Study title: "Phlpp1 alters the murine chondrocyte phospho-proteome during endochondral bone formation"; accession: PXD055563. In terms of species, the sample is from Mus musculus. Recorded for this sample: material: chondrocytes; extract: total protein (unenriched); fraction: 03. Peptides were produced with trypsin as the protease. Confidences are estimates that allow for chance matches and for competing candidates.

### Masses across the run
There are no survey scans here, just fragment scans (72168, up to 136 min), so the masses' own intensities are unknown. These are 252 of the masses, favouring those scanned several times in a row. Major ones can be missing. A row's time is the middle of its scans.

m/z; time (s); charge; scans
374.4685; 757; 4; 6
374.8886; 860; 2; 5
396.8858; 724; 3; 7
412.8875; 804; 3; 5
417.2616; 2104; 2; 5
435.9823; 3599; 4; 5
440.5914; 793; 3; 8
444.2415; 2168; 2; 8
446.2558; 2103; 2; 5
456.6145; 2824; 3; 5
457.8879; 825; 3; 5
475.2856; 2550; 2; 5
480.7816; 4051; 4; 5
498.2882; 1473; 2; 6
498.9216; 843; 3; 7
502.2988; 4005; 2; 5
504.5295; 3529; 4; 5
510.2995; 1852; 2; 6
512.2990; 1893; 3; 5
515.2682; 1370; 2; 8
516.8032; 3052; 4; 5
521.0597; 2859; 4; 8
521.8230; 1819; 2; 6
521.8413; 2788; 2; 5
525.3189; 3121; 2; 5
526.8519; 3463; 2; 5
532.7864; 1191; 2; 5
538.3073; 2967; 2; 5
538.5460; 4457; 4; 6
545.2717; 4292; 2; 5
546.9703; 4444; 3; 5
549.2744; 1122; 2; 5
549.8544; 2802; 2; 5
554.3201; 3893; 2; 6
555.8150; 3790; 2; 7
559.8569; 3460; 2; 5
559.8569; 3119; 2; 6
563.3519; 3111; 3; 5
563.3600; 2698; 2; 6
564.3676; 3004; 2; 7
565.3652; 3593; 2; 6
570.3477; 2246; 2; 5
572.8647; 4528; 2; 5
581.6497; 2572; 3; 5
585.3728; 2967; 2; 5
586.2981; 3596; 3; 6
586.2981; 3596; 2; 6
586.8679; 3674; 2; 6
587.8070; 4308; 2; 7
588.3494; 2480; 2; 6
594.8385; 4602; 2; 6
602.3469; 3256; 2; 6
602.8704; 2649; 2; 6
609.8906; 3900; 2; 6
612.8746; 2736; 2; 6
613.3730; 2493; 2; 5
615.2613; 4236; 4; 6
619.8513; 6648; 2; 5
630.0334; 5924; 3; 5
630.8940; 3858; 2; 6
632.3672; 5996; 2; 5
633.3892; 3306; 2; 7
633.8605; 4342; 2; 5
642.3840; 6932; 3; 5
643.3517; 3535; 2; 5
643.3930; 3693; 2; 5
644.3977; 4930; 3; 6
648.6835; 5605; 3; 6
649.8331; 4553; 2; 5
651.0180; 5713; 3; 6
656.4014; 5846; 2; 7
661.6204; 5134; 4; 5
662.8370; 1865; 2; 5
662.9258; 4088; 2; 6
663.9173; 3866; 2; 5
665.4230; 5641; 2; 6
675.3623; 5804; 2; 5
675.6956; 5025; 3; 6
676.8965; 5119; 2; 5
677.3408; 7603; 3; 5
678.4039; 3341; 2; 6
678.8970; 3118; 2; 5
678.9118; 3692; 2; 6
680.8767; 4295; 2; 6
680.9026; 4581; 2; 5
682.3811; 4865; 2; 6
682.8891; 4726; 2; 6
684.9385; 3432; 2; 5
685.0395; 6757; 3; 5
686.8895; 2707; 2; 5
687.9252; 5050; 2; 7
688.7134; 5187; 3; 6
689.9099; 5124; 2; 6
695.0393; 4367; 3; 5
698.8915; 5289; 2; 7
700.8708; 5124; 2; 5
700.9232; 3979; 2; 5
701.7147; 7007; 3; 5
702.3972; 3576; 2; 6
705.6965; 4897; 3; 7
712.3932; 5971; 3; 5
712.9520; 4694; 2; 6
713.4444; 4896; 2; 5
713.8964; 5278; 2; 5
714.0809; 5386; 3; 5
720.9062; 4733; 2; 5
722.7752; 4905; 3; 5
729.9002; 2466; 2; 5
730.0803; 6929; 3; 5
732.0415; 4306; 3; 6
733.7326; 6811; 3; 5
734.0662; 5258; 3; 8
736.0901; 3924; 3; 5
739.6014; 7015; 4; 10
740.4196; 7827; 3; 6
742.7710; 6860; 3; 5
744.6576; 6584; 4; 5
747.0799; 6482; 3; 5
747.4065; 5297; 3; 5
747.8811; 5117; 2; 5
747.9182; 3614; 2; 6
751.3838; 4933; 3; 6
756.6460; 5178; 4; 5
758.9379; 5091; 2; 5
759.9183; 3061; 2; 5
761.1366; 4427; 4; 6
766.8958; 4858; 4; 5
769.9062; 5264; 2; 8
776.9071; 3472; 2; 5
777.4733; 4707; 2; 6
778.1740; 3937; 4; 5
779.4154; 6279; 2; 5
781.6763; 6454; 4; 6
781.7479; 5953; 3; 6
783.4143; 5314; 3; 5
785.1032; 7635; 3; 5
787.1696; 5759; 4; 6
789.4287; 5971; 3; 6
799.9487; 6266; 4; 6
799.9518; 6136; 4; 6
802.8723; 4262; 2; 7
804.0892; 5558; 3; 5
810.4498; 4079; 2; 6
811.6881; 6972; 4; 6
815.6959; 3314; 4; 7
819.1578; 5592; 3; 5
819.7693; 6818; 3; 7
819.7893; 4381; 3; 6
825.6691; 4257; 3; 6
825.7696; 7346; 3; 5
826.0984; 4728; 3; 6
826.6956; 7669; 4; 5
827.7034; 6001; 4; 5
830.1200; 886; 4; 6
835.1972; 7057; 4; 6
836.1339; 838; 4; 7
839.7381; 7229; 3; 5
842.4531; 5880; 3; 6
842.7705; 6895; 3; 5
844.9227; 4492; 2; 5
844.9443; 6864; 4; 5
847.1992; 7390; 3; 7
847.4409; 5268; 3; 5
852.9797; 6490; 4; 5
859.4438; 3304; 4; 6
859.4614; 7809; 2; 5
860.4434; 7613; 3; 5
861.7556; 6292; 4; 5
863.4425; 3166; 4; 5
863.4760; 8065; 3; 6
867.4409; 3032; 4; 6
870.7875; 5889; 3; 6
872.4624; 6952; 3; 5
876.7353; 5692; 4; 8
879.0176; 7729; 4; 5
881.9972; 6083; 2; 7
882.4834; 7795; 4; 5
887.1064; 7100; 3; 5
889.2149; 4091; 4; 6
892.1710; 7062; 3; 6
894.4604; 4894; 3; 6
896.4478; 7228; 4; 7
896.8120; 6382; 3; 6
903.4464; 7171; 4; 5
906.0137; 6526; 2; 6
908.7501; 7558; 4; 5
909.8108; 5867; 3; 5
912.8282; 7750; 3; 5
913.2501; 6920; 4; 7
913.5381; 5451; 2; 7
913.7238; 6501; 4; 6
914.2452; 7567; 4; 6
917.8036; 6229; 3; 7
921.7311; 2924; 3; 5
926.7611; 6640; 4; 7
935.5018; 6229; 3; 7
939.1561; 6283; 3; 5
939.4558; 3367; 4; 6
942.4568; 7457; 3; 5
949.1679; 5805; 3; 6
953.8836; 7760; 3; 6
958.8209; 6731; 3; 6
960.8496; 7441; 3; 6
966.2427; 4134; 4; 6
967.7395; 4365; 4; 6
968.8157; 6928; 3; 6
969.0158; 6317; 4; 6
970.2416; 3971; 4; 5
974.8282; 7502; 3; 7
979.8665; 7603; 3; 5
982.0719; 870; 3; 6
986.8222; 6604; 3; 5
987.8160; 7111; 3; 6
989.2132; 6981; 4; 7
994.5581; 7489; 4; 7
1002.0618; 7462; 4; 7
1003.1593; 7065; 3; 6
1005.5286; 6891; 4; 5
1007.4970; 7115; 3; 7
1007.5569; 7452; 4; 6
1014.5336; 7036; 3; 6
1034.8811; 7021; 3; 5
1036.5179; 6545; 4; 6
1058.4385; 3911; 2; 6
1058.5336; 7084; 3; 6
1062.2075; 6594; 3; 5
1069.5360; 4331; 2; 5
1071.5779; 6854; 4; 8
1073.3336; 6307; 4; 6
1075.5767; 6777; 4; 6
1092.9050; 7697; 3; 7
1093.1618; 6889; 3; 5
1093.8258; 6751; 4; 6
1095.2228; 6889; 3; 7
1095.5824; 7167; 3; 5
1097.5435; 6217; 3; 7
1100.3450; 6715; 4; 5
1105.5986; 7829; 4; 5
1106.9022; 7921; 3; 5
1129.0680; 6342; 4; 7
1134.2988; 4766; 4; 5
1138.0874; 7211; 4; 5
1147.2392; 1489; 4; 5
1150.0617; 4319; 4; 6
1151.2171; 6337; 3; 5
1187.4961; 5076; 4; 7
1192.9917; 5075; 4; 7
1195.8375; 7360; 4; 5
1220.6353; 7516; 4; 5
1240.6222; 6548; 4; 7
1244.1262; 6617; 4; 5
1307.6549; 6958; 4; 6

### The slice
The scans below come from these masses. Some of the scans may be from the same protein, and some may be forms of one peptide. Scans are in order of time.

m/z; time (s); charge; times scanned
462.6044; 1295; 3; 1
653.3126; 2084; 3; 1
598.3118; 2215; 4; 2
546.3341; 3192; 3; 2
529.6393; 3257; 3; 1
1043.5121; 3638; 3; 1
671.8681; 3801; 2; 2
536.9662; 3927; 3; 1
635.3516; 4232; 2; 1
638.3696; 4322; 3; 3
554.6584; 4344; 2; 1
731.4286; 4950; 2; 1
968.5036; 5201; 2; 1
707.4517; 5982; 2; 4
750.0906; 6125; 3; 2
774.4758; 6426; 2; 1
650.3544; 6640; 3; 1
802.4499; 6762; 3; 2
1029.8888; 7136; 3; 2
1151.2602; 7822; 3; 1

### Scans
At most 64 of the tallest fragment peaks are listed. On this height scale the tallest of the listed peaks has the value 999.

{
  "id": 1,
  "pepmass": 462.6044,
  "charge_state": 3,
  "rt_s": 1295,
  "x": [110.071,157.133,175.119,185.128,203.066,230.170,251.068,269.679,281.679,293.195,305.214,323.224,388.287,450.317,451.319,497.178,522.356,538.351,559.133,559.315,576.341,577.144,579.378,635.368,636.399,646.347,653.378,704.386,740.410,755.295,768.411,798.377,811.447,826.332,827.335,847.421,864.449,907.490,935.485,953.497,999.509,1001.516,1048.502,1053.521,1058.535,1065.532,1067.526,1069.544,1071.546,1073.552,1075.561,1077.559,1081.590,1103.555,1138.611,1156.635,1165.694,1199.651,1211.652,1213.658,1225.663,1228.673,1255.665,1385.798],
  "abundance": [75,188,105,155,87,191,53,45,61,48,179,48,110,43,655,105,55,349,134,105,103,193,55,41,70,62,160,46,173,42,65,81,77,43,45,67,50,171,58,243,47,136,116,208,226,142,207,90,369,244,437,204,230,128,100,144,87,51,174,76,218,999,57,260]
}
Match: (+304.21)-RDSSGGAK(+304.21)
Match probability: 0.99
Protein: 5'-AMP-activated protein kinase subunit beta-1 (Prkab1, Q9R078)
Annotated peaks: 281.68 = y3-NH3²⁺; 305.21 = whole tag; 451.32 = y1; 522.36 = y2; 559.32 = b2-NH3; 576.34 = b2; 579.38 = y3; 636.40 = y4; 646.35 = b3-NH3; 847.42 = b6-NH3; 864.45 = b6; 907.49 = a7; 935.49 = b7; 1385.80 = precursor

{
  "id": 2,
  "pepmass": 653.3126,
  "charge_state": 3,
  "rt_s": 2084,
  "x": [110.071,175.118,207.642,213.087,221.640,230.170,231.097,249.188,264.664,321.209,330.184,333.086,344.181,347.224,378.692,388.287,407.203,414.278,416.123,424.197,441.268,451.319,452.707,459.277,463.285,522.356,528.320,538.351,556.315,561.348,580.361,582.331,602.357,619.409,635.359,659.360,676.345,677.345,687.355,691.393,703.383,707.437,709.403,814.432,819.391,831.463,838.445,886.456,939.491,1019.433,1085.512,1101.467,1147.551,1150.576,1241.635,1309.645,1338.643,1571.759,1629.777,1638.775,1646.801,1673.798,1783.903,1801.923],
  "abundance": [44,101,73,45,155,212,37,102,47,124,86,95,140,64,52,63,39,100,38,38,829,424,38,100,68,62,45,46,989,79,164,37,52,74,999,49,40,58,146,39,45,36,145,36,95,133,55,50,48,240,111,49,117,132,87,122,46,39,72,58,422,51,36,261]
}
Match: (+304.21)-HNMC(+57.02)GDTEEEK(+304.21)
Match probability: 0.99
Protein: Glutathione S-transferase Mu 5 (Gstm5, P48774)
Annotated peaks: 110.07 = imm. H; 221.64 = b1²⁺; 333.09 = internal-C(+57.02)GD; 344.18 = b3²⁺; 414.28 = a1; 424.20 = b4²⁺; 451.32 = y1; 452.71 = b5²⁺; 528.32 = a2; 556.32 = b2; 580.36 = y2; 659.36 = a3; 687.36 = b3; 691.39 = y3-H2O; 709.40 = y3; 838.45 = y4; 939.49 = y5; 1019.43 = b6

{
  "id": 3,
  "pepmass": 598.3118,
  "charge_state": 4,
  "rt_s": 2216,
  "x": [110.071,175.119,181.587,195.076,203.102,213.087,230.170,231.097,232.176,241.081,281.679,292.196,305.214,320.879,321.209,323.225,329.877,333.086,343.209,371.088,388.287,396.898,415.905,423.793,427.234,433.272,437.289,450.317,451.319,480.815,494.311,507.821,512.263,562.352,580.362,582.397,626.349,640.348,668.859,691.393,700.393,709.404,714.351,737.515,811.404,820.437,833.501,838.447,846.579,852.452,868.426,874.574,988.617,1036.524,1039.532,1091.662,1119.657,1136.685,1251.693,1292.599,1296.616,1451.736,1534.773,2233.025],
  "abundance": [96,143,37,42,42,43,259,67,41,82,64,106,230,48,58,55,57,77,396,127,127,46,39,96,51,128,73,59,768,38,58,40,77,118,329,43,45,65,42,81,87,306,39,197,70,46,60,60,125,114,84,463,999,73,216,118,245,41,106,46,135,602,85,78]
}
Compared with scan 2, this peptide measures about 432.30 Da heavier. Shared peaks include that scan's y1, y2, y3 and y4. Shifted by that mass, divided by the ion's charge: that scan's b2 to 988.62 (b3 here), b3 to 1119.66 (b4 here), b4²⁺ to 640.35 (b5²⁺ here), b5²⁺ to 668.86 (b6²⁺ here), b6 to 1451.74 (b7 here).
Match: (+304.21)-K(+304.21)HNMC(+57.02)GDTEEEK(+304.21)
Match probability: 0.99
Protein: Glutathione S-transferase Mu 5 (Gstm5, P48774)
Annotated peaks: 110.07 = imm. H; 203.10 = internal-TE-CO; 213.09 = internal-TE-H2O; 231.10 = internal-TE; 281.68 = y2-H2O²⁺; 292.20 = b2³⁺; 305.21 = whole tag; 333.09 = internal-C(+57.02)GD; 427.23 = b5³⁺; 451.32 = y1; 562.35 = y2-H2O; 580.36 = y2; 640.35 = b5²⁺; 668.86 = b6²⁺; 691.39 = y3-H2O; 709.40 = y3; 737.52 = b1; 820.44 = y4-H2O; 838.45 = y4; 846.58 = a2; 874.57 = b2; 988.62 = b3; 1091.66 = a4; 1119.66 = b4; 1451.74 = b7; 1534.77 = b8-H2O

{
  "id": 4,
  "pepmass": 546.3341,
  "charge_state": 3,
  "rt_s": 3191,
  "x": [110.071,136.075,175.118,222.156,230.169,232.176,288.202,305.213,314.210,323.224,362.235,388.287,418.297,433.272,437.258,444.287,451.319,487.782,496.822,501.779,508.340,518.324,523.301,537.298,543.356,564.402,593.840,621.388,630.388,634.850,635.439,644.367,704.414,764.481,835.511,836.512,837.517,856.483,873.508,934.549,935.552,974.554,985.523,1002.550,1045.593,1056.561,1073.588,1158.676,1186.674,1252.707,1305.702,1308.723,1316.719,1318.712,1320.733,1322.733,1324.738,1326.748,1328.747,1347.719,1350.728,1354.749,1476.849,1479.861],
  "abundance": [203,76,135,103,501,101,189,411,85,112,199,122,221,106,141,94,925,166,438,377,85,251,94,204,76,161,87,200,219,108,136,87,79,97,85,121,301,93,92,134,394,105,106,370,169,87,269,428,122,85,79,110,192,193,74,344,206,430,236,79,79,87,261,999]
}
Match: (+304.21)-RVSPEEAIK(+304.21)
Match probability: 0.99
Protein: Eukaryotic translation initiation factor 2 subunit 1 (Eif2s1, Q6ZWX6)
Annotated peaks: 305.21 = whole tag; 437.26 = b5²⁺; 451.32 = y1; 501.78 = b6²⁺; 537.30 = b7²⁺; 543.36 = b2-NH3; 564.40 = y2; 593.84 = b8²⁺; 630.39 = b3-NH3; 635.44 = y3; 764.48 = y4; 856.48 = b5-NH3; 873.51 = b5; 974.55 = a6; 985.52 = b6-NH3; 1002.55 = b6; 1045.59 = a7; 1056.56 = b7-NH3; 1073.59 = b7; 1158.68 = y8-H2O; 1186.67 = b8

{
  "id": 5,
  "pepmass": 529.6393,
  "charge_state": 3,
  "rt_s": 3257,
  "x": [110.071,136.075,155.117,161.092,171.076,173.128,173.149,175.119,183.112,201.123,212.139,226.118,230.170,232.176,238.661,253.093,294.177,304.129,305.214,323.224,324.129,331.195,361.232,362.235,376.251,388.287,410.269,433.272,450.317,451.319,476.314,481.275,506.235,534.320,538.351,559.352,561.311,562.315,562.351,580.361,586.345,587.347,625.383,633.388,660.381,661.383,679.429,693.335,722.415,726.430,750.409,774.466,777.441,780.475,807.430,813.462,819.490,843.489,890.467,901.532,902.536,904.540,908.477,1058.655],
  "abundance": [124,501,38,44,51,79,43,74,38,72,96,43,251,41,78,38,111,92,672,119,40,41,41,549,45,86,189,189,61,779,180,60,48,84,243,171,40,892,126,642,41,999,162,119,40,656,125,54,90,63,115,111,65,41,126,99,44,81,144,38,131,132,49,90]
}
Match: (+304.21)-GPQYGTVEK(+304.21)
Match probability: 0.99
Protein: Protein kinase C and casein kinase substrate in neurons protein 2 (Pacsin2, Q9WVE8)
Annotated peaks: 136.08 = imm. Y; 173.13 = internal-TV-CO; 183.11 = internal-TV-H2O; 201.12 = internal-TV; 226.12 = internal-PQ; 305.21 = whole tag; 362.24 = b1; 451.32 = y1; 559.35 = a3; 562.35 = y2-H2O; 580.36 = y2; 587.35 = b3; 679.43 = y3; 722.42 = a4; 750.41 = b4; 780.48 = y4; 807.43 = b5; 819.49 = y5-H2O; 890.47 = b6-H2O; 908.48 = b6

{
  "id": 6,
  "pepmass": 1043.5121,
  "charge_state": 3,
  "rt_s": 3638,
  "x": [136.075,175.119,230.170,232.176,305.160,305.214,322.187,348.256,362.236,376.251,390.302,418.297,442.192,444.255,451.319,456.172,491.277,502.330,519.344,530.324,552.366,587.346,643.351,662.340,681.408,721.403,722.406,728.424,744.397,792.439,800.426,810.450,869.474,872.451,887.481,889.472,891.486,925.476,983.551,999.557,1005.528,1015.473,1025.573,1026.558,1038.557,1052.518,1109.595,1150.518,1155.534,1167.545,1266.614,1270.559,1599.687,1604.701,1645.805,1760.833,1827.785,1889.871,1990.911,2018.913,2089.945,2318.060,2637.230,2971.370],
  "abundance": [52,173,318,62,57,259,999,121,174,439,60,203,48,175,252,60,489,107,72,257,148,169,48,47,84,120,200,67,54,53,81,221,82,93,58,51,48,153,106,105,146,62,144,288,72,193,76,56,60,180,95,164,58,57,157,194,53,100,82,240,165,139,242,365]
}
Match: (+304.21)-APGPTYNPGSAESESLVN(+0.98)GNHTAQPATR
Match probability: 0.90
Protein: Pleckstrin homology-like domain family B member 1 (Phldb1, Q6PDH0)
Annotated peaks: 136.08 = imm. Y; 175.12 = y1; 305.21 = whole tag; 348.26 = a1; 376.25 = b1; 442.19 = internal-PGSAE; 444.26 = y4; 502.33 = a3; 530.32 = b3; 643.35 = y6; 728.42 = b5; 744.40 = y7; 891.49 = b6; 1005.53 = b7; 1052.52 = y10; 1150.52 = y11-NH3; 1167.55 = y11; 1266.61 = y12

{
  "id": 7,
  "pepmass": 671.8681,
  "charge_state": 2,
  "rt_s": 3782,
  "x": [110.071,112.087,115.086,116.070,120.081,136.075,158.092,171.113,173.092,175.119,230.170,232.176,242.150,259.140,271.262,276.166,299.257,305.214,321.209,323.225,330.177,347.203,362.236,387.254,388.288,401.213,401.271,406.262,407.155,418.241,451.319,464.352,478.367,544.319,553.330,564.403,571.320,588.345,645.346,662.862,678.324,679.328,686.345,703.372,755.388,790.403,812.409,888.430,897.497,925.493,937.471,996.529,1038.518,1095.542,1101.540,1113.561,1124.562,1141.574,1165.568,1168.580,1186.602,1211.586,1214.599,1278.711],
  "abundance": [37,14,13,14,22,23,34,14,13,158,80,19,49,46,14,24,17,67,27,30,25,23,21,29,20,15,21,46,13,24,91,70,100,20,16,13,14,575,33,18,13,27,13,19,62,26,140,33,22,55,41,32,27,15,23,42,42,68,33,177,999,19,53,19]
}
Match: (+304.21)-TFSDGLAATR
Match probability: 0.99
Protein: Pleckstrin homology-like domain family B member 1 (Phldb1, Q6PDH0)
Annotated peaks: 112.09 = imm. R-NH3; 120.08 = imm. F; 158.09 = y1-NH3; 175.12 = y1; 242.15 = internal-GLA; 259.14 = y2-NH3; 276.17 = y2; 305.21 = whole tag; 330.18 = y3-NH3; 347.20 = y3; 401.21 = y4-NH3; 406.26 = b1; 407.16 = internal-FSDG; 418.24 = y4; 553.33 = b2; 571.32 = y6-NH3; 588.35 = y6; 662.86 = precursor-H2O²⁺; 686.35 = y7-NH3; 703.37 = y7; 755.39 = b4; 790.40 = y8; 812.41 = b5; 897.50 = a6; 925.49 = b6; 937.47 = y9; 996.53 = b7

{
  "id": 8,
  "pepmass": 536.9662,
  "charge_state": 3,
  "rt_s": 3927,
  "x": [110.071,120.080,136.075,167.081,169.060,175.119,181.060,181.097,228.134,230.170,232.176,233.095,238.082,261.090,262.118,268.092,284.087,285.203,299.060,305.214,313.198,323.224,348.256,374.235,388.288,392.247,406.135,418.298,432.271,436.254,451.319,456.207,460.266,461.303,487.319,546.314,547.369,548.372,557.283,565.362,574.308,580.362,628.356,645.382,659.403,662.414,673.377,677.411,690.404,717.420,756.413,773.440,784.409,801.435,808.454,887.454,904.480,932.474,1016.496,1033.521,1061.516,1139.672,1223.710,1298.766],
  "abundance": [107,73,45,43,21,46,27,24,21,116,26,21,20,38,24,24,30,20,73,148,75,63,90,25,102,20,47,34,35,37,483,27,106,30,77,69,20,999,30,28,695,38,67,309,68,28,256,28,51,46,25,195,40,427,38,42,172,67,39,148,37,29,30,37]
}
Match: RGVFNVQMEPK(+304.21)
Match probability: 0.99
Protein: Eukaryotic translation initiation factor 2 subunit 1 (Eif2s1, Q6ZWX6)
Annotated peaks: 120.08 = imm. F; 228.13 = internal-VQ; 233.10 = internal-ME-CO; 261.09 = internal-ME; 262.12 = internal-FN; 285.20 = a3; 305.21 = whole tag; 313.20 = b3; 432.27 = a4; 451.32 = y1; 460.27 = b4; 546.31 = a5; 548.37 = y2; 557.28 = b5-NH3; 574.31 = b5; 645.38 = a6; 659.40 = y3-H2O; 673.38 = b6; 677.41 = y3; 773.44 = a7; 784.41 = b7-NH3; 801.44 = b7; 808.45 = y4; 904.48 = a8; 932.47 = b8; 1033.52 = a9; 1061.52 = b9

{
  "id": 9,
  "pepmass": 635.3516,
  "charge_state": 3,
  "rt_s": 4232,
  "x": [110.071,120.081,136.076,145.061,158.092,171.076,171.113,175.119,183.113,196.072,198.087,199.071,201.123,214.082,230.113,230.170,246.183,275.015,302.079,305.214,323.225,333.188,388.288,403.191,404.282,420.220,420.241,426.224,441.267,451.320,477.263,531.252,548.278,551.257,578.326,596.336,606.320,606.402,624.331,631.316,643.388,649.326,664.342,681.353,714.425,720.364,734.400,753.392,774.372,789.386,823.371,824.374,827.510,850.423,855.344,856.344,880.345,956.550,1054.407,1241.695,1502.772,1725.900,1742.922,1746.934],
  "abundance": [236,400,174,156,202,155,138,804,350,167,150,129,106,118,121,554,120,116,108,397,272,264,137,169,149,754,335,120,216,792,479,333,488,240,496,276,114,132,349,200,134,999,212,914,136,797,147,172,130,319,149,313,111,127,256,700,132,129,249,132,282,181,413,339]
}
Match: (+304.21)-VEEERELAGQGLLR at M+1
Match probability: 0.85
Competing matches: something else - 0.15
Protein: Pleckstrin homology-like domain family B member 1 (Phldb1, Q6PDH0)
Annotated peaks: 158.09 = y1-NH3; 175.12 = y1; 305.21 = whole tag; 404.28 = b1; 643.39 = y6; 714.43 = y7; 827.51 = y8; 956.55 = y9; 1241.70 = y11; 1502.77 = b11

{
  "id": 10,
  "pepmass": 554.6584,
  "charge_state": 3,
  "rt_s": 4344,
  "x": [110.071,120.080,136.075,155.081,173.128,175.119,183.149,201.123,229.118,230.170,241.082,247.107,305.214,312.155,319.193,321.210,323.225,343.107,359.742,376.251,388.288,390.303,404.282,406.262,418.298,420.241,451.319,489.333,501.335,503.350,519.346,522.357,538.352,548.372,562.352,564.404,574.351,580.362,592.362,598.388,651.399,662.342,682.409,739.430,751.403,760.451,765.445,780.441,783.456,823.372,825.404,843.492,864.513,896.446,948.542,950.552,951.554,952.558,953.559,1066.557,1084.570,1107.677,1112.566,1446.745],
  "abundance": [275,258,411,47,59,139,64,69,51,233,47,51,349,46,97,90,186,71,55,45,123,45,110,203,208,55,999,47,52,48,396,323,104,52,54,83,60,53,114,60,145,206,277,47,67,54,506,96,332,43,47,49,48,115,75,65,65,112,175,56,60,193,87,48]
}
Match: (+304.21)-TIYTVEEAK(+304.21)
Match probability: 0.99
Protein: Pyridine nucleotide-disulfide oxidoreductase domain-containing protein 1 (Pyroxd1, Q3TMV7)
Annotated peaks: 136.08 = imm. Y; 173.13 = internal-TV-CO; 201.12 = internal-TV; 229.12 = internal-VE; 305.21 = whole tag; 406.26 = b1; 451.32 = y1; 501.34 = b2-H2O; 519.35 = b2; 522.36 = y2; 651.40 = y3; 682.41 = b3; 765.45 = b4-H2O; 780.44 = y4; 783.46 = b4; 864.51 = b5-H2O

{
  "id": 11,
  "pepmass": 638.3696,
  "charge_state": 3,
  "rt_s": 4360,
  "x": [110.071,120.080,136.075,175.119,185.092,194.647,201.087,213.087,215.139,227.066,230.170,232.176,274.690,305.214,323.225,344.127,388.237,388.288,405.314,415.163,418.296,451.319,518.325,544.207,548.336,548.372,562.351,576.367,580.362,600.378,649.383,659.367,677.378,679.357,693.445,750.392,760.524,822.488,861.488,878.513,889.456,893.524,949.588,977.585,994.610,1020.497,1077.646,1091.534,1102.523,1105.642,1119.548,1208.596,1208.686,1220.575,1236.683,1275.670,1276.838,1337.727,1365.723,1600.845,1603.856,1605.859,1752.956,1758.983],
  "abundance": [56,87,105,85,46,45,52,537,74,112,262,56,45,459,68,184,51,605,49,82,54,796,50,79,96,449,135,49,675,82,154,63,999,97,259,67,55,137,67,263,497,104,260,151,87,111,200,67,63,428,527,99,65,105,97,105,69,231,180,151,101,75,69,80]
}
Against scan 8, the neutral mass is about 304.21 Da heavier. Shared peaks include scan 8's y1 and y2. Moved by the same mass: that scan's b5 to 878.51, b6 to 977.59, b7 to 1105.64, b8 to 1236.68, b9 to 1365.72.
Match: (+304.21)-RGVFNVQMEPK(+304.21)
Match probability: 0.99
Protein: Eukaryotic translation initiation factor 2 subunit 1 (Eif2s1, Q6ZWX6)
Annotated peaks: 120.08 = imm. F; 274.69 = y2²⁺; 305.21 = whole tag; 451.32 = y1; 548.37 = y2; 600.38 = b3-NH3; 861.49 = b5-NH3; 878.51 = b5; 949.59 = a6; 977.59 = b6; 1077.65 = a7; 1105.64 = b7; 1208.69 = a8; 1236.68 = b8; 1337.73 = a9; 1365.72 = b9

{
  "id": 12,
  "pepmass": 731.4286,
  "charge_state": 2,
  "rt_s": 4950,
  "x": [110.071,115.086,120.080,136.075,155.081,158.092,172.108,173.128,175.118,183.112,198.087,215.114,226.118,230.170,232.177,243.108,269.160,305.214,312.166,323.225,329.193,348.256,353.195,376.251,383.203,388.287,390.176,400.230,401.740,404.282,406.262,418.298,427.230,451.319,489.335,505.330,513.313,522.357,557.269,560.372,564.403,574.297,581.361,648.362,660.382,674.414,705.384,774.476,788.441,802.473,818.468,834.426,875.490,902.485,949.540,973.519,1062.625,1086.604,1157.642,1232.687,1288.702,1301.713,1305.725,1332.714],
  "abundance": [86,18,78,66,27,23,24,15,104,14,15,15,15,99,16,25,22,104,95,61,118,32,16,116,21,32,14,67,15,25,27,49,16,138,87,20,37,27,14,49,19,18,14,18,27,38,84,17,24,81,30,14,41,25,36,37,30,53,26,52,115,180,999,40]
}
Match: (+304.21)-ALANQFLAPGR
Match probability: 0.99
Protein: Vesicle transport protein USE1 (Use1, Q9CQ56)
Annotated peaks: 120.08 = imm. F; 158.09 = y1-NH3; 175.12 = y1; 215.11 = y2-NH3; 226.12 = internal-APG; 305.21 = whole tag; 312.17 = y3-NH3; 329.19 = y3; 348.26 = a1; 376.25 = b1; 383.20 = y4-NH3; 390.18 = internal-NQF; 400.23 = y4; 427.23 = internal-LANQ; 489.34 = b2; 513.31 = y5; 560.37 = b3; 660.38 = y6; 674.41 = b4; 774.48 = a5; 788.44 = y7; 802.47 = b5; 902.49 = y8; 949.54 = b6; 973.52 = y9; 1062.63 = b7; 1086.60 = y10

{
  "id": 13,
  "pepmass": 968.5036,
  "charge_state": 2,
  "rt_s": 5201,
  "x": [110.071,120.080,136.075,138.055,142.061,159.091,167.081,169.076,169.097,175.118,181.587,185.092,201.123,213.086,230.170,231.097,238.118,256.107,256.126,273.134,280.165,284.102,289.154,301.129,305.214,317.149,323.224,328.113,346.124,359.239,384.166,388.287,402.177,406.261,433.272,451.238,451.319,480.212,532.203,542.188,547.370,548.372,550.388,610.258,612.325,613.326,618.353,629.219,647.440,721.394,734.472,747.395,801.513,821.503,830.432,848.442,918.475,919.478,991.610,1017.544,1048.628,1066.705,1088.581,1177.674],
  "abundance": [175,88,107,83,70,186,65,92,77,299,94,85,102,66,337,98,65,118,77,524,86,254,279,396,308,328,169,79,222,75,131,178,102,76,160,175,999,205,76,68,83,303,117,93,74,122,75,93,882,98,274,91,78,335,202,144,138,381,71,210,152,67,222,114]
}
Match: NWTEDIEGGISSPVK(+304.21)
Match probability: 0.99
Protein: Isoform 3 of Nuclear factor 1 C-type (Nfic, P70255-3) (or a close relative)
Annotated peaks: 159.09 = imm. W; 273.13 = a2; 284.10 = b2-NH3; 301.13 = b2; 305.21 = whole tag; 328.11 = internal-TED-H2O; 346.12 = internal-TED; 384.17 = b3-H2O; 402.18 = b3; 451.32 = y1; 532.20 = internal-WTED; 550.39 = y2; 629.22 = b5-NH3; 647.44 = y3; 734.47 = y4; 821.50 = y5; 991.61 = y7; 1048.63 = y8; 1177.67 = y9

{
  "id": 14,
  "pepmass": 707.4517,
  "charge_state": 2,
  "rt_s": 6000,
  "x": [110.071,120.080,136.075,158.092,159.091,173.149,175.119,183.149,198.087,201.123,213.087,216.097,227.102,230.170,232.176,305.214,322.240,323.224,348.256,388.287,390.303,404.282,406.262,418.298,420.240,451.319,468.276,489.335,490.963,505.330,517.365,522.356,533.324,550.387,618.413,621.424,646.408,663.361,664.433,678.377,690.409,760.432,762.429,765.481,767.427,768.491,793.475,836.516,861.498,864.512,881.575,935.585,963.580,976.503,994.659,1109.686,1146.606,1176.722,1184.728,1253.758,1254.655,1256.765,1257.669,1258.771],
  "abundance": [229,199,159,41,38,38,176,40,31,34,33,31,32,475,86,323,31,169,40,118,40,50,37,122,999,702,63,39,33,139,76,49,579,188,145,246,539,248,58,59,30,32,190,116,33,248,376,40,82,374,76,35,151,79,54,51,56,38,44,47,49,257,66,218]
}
Match: (+304.21)-DIIFAVK(+304.21)
Match probability: 0.99
Protein: Pyruvate dehydrogenase E1 component subunit beta, mitochondrial (Pdhb, Q9D051)
Annotated peaks: 120.08 = imm. F; 305.21 = whole tag; 420.24 = b1; 451.32 = y1; 505.33 = a2; 533.32 = b2; 550.39 = y2; 618.41 = a3; 621.42 = y3; 646.41 = b3; 765.48 = a4; 768.49 = y4; 793.48 = b4; 836.52 = a5; 864.51 = b5; 881.58 = y5; 935.59 = a6; 963.58 = b6; 994.66 = y6

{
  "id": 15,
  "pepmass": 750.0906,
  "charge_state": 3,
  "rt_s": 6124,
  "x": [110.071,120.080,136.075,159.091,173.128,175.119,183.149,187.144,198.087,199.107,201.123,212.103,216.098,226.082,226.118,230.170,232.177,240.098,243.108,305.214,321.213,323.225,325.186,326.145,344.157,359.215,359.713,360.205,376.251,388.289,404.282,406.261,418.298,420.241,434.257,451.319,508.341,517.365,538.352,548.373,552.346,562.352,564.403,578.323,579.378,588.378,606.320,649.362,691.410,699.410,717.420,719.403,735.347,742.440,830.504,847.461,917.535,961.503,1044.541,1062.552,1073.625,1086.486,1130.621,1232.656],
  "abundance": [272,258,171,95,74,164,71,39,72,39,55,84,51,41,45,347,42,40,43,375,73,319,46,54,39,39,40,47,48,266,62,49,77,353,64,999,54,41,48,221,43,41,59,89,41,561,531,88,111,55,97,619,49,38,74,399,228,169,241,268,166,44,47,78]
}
Match: (+304.21)-DWIQNTLGVSLEHK(+304.21)
Match probability: 0.99
Protein: Alkyldihydroxyacetonephosphate synthase, peroxisomal (Agps, Q8C0I1)
Annotated peaks: 110.07 = imm. H; 159.09 = imm. W; 173.13 = internal-SL-CO; 198.09 = internal-NT-H2O; 201.12 = internal-SL; 216.10 = internal-NT; 243.11 = internal-QN; 305.21 = whole tag; 326.15 = internal-QNT-H2O; 344.16 = internal-QNT; 359.22 = y3²⁺; 420.24 = b1; 451.32 = y1; 578.32 = a2; 588.38 = y2; 606.32 = b2; 691.41 = a3; 699.41 = y3-H2O; 717.42 = y3; 719.40 = b3; 830.50 = y4; 847.46 = b4; 917.54 = y5; 961.50 = b5; 1044.54 = b6-H2O; 1062.55 = b6; 1073.63 = y7; 1232.66 = b8

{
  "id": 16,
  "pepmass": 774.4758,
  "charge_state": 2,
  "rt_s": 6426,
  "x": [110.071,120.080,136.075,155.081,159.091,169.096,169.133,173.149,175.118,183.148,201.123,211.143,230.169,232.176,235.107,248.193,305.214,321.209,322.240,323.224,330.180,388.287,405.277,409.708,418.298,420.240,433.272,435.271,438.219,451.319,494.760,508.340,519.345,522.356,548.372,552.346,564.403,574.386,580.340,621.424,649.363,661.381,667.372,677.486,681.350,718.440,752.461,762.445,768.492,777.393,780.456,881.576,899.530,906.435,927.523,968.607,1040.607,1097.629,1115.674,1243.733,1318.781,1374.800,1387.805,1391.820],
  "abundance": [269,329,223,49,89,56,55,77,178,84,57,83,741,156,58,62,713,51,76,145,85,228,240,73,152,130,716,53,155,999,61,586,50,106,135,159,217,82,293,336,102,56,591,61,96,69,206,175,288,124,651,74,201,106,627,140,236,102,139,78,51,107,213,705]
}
Match: (+304.21)-QFSLFLGK(+304.21)
Match probability: 0.99
Protein: Glutathione S-transferase Mu 5 (Gstm5, P48774)
Annotated peaks: 120.08 = imm. F; 201.12 = internal-SL; 235.11 = internal-FS; 305.21 = whole tag; 405.28 = a1; 433.27 = b1; 451.32 = y1; 508.34 = y2; 552.35 = a2; 580.34 = b2; 621.42 = y3; 649.36 = b3-H2O; 667.37 = b3; 752.46 = a4; 762.45 = b4-H2O; 768.49 = y4; 780.46 = b4; 881.58 = y5; 899.53 = a5; 927.52 = b5; 968.61 = y6; 1040.61 = b6; 1097.63 = b7; 1115.67 = y7

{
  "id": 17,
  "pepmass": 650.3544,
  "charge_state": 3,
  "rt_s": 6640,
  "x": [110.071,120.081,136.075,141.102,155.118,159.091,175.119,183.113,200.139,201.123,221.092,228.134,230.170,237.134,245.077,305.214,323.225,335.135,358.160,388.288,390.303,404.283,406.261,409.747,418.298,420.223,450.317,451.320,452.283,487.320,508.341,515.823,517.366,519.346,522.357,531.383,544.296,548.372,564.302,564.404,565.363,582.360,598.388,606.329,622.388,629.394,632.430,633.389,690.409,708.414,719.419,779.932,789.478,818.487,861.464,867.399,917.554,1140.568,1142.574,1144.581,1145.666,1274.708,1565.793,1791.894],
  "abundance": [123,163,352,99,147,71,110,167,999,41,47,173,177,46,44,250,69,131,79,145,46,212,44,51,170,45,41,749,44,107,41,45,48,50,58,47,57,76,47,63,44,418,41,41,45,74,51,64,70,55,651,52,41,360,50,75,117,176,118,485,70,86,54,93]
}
Match: NIYGNIEDLVVHMK(+304.21)
Match probability: 0.99
Protein: Alkyldihydroxyacetonephosphate synthase, peroxisomal (Agps, Q8C0I1)
Annotated peaks: 110.07 = imm. H; 136.08 = imm. Y; 200.14 = a2; 221.09 = internal-YG; 228.13 = b2; 237.13 = internal-VH; 245.08 = internal-ED; 305.21 = whole tag; 335.14 = internal-YGN; 358.16 = internal-IED; 409.75 = y4²⁺; 451.32 = y1; 515.82 = y6²⁺; 582.36 = y2; 719.42 = y3; 779.93 = y11²⁺; 818.49 = y4; 861.46 = y12²⁺; 917.55 = y5; 1145.67 = y7; 1274.71 = y8

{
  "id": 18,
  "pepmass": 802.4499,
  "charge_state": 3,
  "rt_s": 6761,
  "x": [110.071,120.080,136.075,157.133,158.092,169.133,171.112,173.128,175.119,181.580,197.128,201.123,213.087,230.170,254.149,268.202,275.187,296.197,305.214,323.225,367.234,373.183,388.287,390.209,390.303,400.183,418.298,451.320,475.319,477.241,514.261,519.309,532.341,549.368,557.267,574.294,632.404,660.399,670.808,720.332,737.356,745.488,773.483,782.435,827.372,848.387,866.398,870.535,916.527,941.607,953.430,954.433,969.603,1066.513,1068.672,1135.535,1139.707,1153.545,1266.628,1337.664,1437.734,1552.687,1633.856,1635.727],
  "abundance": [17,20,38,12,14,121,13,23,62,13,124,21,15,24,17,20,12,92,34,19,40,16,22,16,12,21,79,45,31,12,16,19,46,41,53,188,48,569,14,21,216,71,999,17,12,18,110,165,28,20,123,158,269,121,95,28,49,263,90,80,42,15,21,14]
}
Match: (+304.21)-LGGQLPVVAISLSEYPSSGAR
Match probability: 0.99
Protein: Pleckstrin homology-like domain family B member 1 (Phldb1, Q6PDH0)
Annotated peaks: 136.08 = imm. Y; 158.09 = y1-NH3; 169.13 = internal-PV-CO; 171.11 = internal-VA; 173.13 = internal-IS-CO; 175.12 = y1; 197.13 = internal-PV; 201.12 = internal-IS; 296.20 = internal-PVV; 305.21 = whole tag; 367.23 = internal-PVVA; 373.18 = y4-NH3; 390.21 = y4; 390.30 = a1; 400.18 = internal-PSSGA; 418.30 = b1; 475.32 = b2; 477.24 = y5; 532.34 = b3; 557.27 = y6-NH3; 574.29 = y6; 632.40 = a4; 660.40 = b4; 720.33 = y7-NH3; 737.36 = y7; 745.49 = a5; 773.48 = b5; 848.39 = y8-H2O; 866.40 = y8; 870.54 = b6; 941.61 = a7; 953.43 = y9; 969.60 = b7; 1066.51 = y10; 1068.67 = b8; 1135.54 = y11-H2O; 1139.71 = b9; 1153.55 = y11; 1266.63 = y12; 1337.66 = y13

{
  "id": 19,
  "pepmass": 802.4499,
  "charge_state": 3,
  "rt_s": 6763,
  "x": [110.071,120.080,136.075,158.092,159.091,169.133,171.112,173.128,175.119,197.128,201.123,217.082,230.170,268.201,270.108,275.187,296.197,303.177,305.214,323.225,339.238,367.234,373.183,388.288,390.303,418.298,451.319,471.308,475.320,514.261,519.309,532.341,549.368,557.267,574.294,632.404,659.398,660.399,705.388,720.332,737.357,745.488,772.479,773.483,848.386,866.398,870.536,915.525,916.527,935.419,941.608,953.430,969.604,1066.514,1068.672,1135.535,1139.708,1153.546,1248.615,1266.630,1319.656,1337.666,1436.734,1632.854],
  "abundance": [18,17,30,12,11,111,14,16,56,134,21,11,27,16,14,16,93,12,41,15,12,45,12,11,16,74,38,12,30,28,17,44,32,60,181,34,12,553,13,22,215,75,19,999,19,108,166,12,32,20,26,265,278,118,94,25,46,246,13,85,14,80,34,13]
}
The same precursor as scan 18 and at about the same time. Shared peaks include scan 18's y6, y7, y8, y9, y10, y11, y12 and y13.
Match: (+304.21)-LGGQLPVVAISLSEYPSSGAR
Match probability: 0.99
Protein: Pleckstrin homology-like domain family B member 1 (Phldb1, Q6PDH0)
Annotated peaks: 136.08 = imm. Y; 158.09 = y1-NH3; 169.13 = internal-PV-CO; 171.11 = internal-VA; 173.13 = internal-IS-CO; 175.12 = y1; 197.13 = internal-PV; 201.12 = internal-IS; 217.08 = internal-SE; 296.20 = internal-PVV; 303.18 = y3; 305.21 = whole tag; 367.23 = internal-PVVA; 373.18 = y4-NH3; 390.30 = a1; 418.30 = b1; 475.32 = b2; 532.34 = b3; 557.27 = y6-NH3; 574.29 = y6; 632.40 = a4; 660.40 = b4; 720.33 = y7-NH3; 737.36 = y7; 745.49 = a5; 773.48 = b5; 848.39 = y8-H2O; 866.40 = y8; 870.54 = b6; 935.42 = y9-H2O; 941.61 = a7; 953.43 = y9; 969.60 = b7; 1066.51 = y10; 1068.67 = b8; 1135.54 = y11-H2O; 1139.71 = b9; 1153.55 = y11; 1248.62 = y12-H2O; 1266.63 = y12; 1319.66 = y13-H2O; 1337.67 = y13; 1436.73 = y14; 1632.85 = y16

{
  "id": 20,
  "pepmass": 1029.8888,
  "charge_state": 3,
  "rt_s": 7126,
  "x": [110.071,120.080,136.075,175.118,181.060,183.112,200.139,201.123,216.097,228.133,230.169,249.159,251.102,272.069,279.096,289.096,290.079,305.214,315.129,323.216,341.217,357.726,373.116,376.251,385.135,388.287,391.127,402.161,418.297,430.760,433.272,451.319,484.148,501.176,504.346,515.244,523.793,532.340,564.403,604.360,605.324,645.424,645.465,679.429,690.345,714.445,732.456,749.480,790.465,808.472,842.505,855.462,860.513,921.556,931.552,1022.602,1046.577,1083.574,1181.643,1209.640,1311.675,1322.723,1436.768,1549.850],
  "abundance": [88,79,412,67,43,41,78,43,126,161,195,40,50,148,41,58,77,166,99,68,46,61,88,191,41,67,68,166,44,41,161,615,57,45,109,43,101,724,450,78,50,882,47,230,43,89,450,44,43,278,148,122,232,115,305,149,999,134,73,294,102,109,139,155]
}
Match: (+304.21)-AGVLSQADYLNLVQC(+57.02)ETLEDLK(+304.21)
Match probability: 0.99
Protein: V-type proton ATPase subunit d 1 (Atp6v0d1, P51863)
Annotated peaks: 136.08 = imm. Y; 183.11 = internal-LS-H2O; 200.14 = internal-LN-CO; 201.12 = internal-LS; 216.10 = internal-SQ; 228.13 = internal-LN; 251.10 = internal-DY-CO; 272.07 = internal-C(+57.02)E-H2O; 279.10 = internal-DY; 289.10 = internal-QC(+57.02); 290.08 = internal-C(+57.02)E; 305.21 = whole tag; 315.13 = internal-QAD; 341.22 = internal-LNL; 373.12 = internal-C(+57.02)ET-H2O; 376.25 = b1; 391.13 = internal-C(+57.02)ET; 402.16 = internal-SQAD; 433.27 = b2; 451.32 = y1; 504.35 = a3; 532.34 = b3; 564.40 = y2; 645.42 = b4; 679.43 = y3; 714.45 = b5-H2O; 732.46 = b5; 790.47 = y4-H2O; 808.47 = y4; 842.51 = b6-H2O; 860.51 = b6; 921.56 = y5; 931.55 = b7; 1022.60 = y6; 1046.58 = b8; 1181.64 = a9; 1209.64 = b9; 1311.68 = y8; 1322.72 = b10; 1436.77 = b11; 1549.85 = b12

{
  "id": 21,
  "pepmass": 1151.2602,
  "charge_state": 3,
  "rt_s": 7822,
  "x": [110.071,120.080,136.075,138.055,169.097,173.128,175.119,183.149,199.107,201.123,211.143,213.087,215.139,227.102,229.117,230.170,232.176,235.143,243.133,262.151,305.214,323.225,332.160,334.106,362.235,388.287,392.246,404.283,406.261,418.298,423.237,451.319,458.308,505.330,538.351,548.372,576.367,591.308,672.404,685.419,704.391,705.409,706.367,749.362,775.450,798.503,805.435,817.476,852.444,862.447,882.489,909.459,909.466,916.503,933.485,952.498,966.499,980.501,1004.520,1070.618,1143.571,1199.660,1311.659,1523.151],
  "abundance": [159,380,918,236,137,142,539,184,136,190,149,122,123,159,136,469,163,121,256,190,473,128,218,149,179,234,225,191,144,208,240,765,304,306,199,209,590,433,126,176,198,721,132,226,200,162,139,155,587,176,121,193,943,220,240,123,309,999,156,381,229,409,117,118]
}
Match: (+304.21)-SIAEM(+15.99)GAYVSLLEYNNIEGM(+15.99)ILLSELSR
Match probability: 0.90
Protein: Eukaryotic translation initiation factor 2 subunit 1 (Eif2s1, Q6ZWX6)
Annotated peaks: 136.08 = imm. Y; 173.13 = internal-SL-CO; 175.12 = y1; 201.12 = internal-SL; 215.14 = internal-LE-CO; 243.13 = internal-LE; 262.15 = y2; 305.21 = whole tag; 334.11 = internal-EM(+15.99)G; 392.25 = b1; 505.33 = b2; 548.37 = a3; 576.37 = b3; 591.31 = y5; 704.39 = y6; 705.41 = b4; 817.48 = y7; 852.44 = b5; 909.47 = b6; 916.50 = b7-CH4SO; 980.50 = b7; 1070.62 = y10-CH4SO; 1143.57 = b8; 1199.66 = y11-CH4SO; 1311.66 = b10-H2O

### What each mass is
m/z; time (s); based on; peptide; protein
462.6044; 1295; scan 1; (+304.21)-RDSSGGAK(+304.21); Prkab1
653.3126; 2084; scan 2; (+304.21)-HNMC(+57.02)GDTEEEK(+304.21); Gstm5
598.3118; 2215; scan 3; (+304.21)-K(+304.21)HNMC(+57.02)GDTEEEK(+304.21); Gstm5
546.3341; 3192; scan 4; (+304.21)-RVSPEEAIK(+304.21); Eif2s1
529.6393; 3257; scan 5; (+304.21)-GPQYGTVEK(+304.21); Pacsin2
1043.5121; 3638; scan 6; (+304.21)-APGPTYNPGSAESESLVN(+0.98)GNHTAQPATR; Phldb1
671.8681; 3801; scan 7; (+304.21)-TFSDGLAATR; Phldb1
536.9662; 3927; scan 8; RGVFNVQMEPK(+304.21); Eif2s1
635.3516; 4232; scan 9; (+304.21)-VEEERELAGQGLLR at M+1; Phldb1
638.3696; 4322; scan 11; (+304.21)-RGVFNVQMEPK(+304.21); Eif2s1
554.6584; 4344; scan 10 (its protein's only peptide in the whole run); (+304.21)-TIYTVEEAK(+304.21); Pyroxd1 (rests on one peptide)
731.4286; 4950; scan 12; (+304.21)-ALANQFLAPGR; Use1
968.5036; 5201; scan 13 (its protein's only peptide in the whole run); NWTEDIEGGISSPVK(+304.21); Nfic (or a close relative) (rests on one peptide)
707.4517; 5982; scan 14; (+304.21)-DIIFAVK(+304.21); Pdhb
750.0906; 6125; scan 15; (+304.21)-DWIQNTLGVSLEHK(+304.21); Agps
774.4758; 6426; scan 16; (+304.21)-QFSLFLGK(+304.21); Gstm5
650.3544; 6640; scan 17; NIYGNIEDLVVHMK(+304.21); Agps
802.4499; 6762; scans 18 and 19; (+304.21)-LGGQLPVVAISLSEYPSSGAR; Phldb1
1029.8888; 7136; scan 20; (+304.21)-AGVLSQADYLNLVQC(+57.02)ETLEDLK(+304.21); Atp6v0d1
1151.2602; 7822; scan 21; (+304.21)-SIAEM(+15.99)GAYVSLLEYNNIEGM(+15.99)ILLSELSR; Eif2s1

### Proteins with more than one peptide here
- Scans 2, 3 and 16: 3 peptides of Glutathione S-transferase Mu 5 (Gstm5, P48774). These scans cover residues 86-97 and 140-147 of its 224 residues.
- Scans 4, 8, 11 and 21: 3 peptides of Eukaryotic translation initiation factor 2 subunit 1 (Eif2s1, Q6ZWX6). These scans cover residues 26-53, 89-97 and 266-276 of its 315 residues.
- Scans 6, 7, 9, 18 and 19: 4 peptides of Pleckstrin homology-like domain family B member 1 (Phldb1, Q6PDH0). These scans cover residues 151-178, 353-373, 429-438 and 824-837 of its 1371 residues.
- Scans 15 and 17: 2 peptides of Alkyldihydroxyacetonephosphate synthase, peroxisomal (Agps, Q8C0I1). These scans cover residues 117-130 and 311-324 of its 645 residues.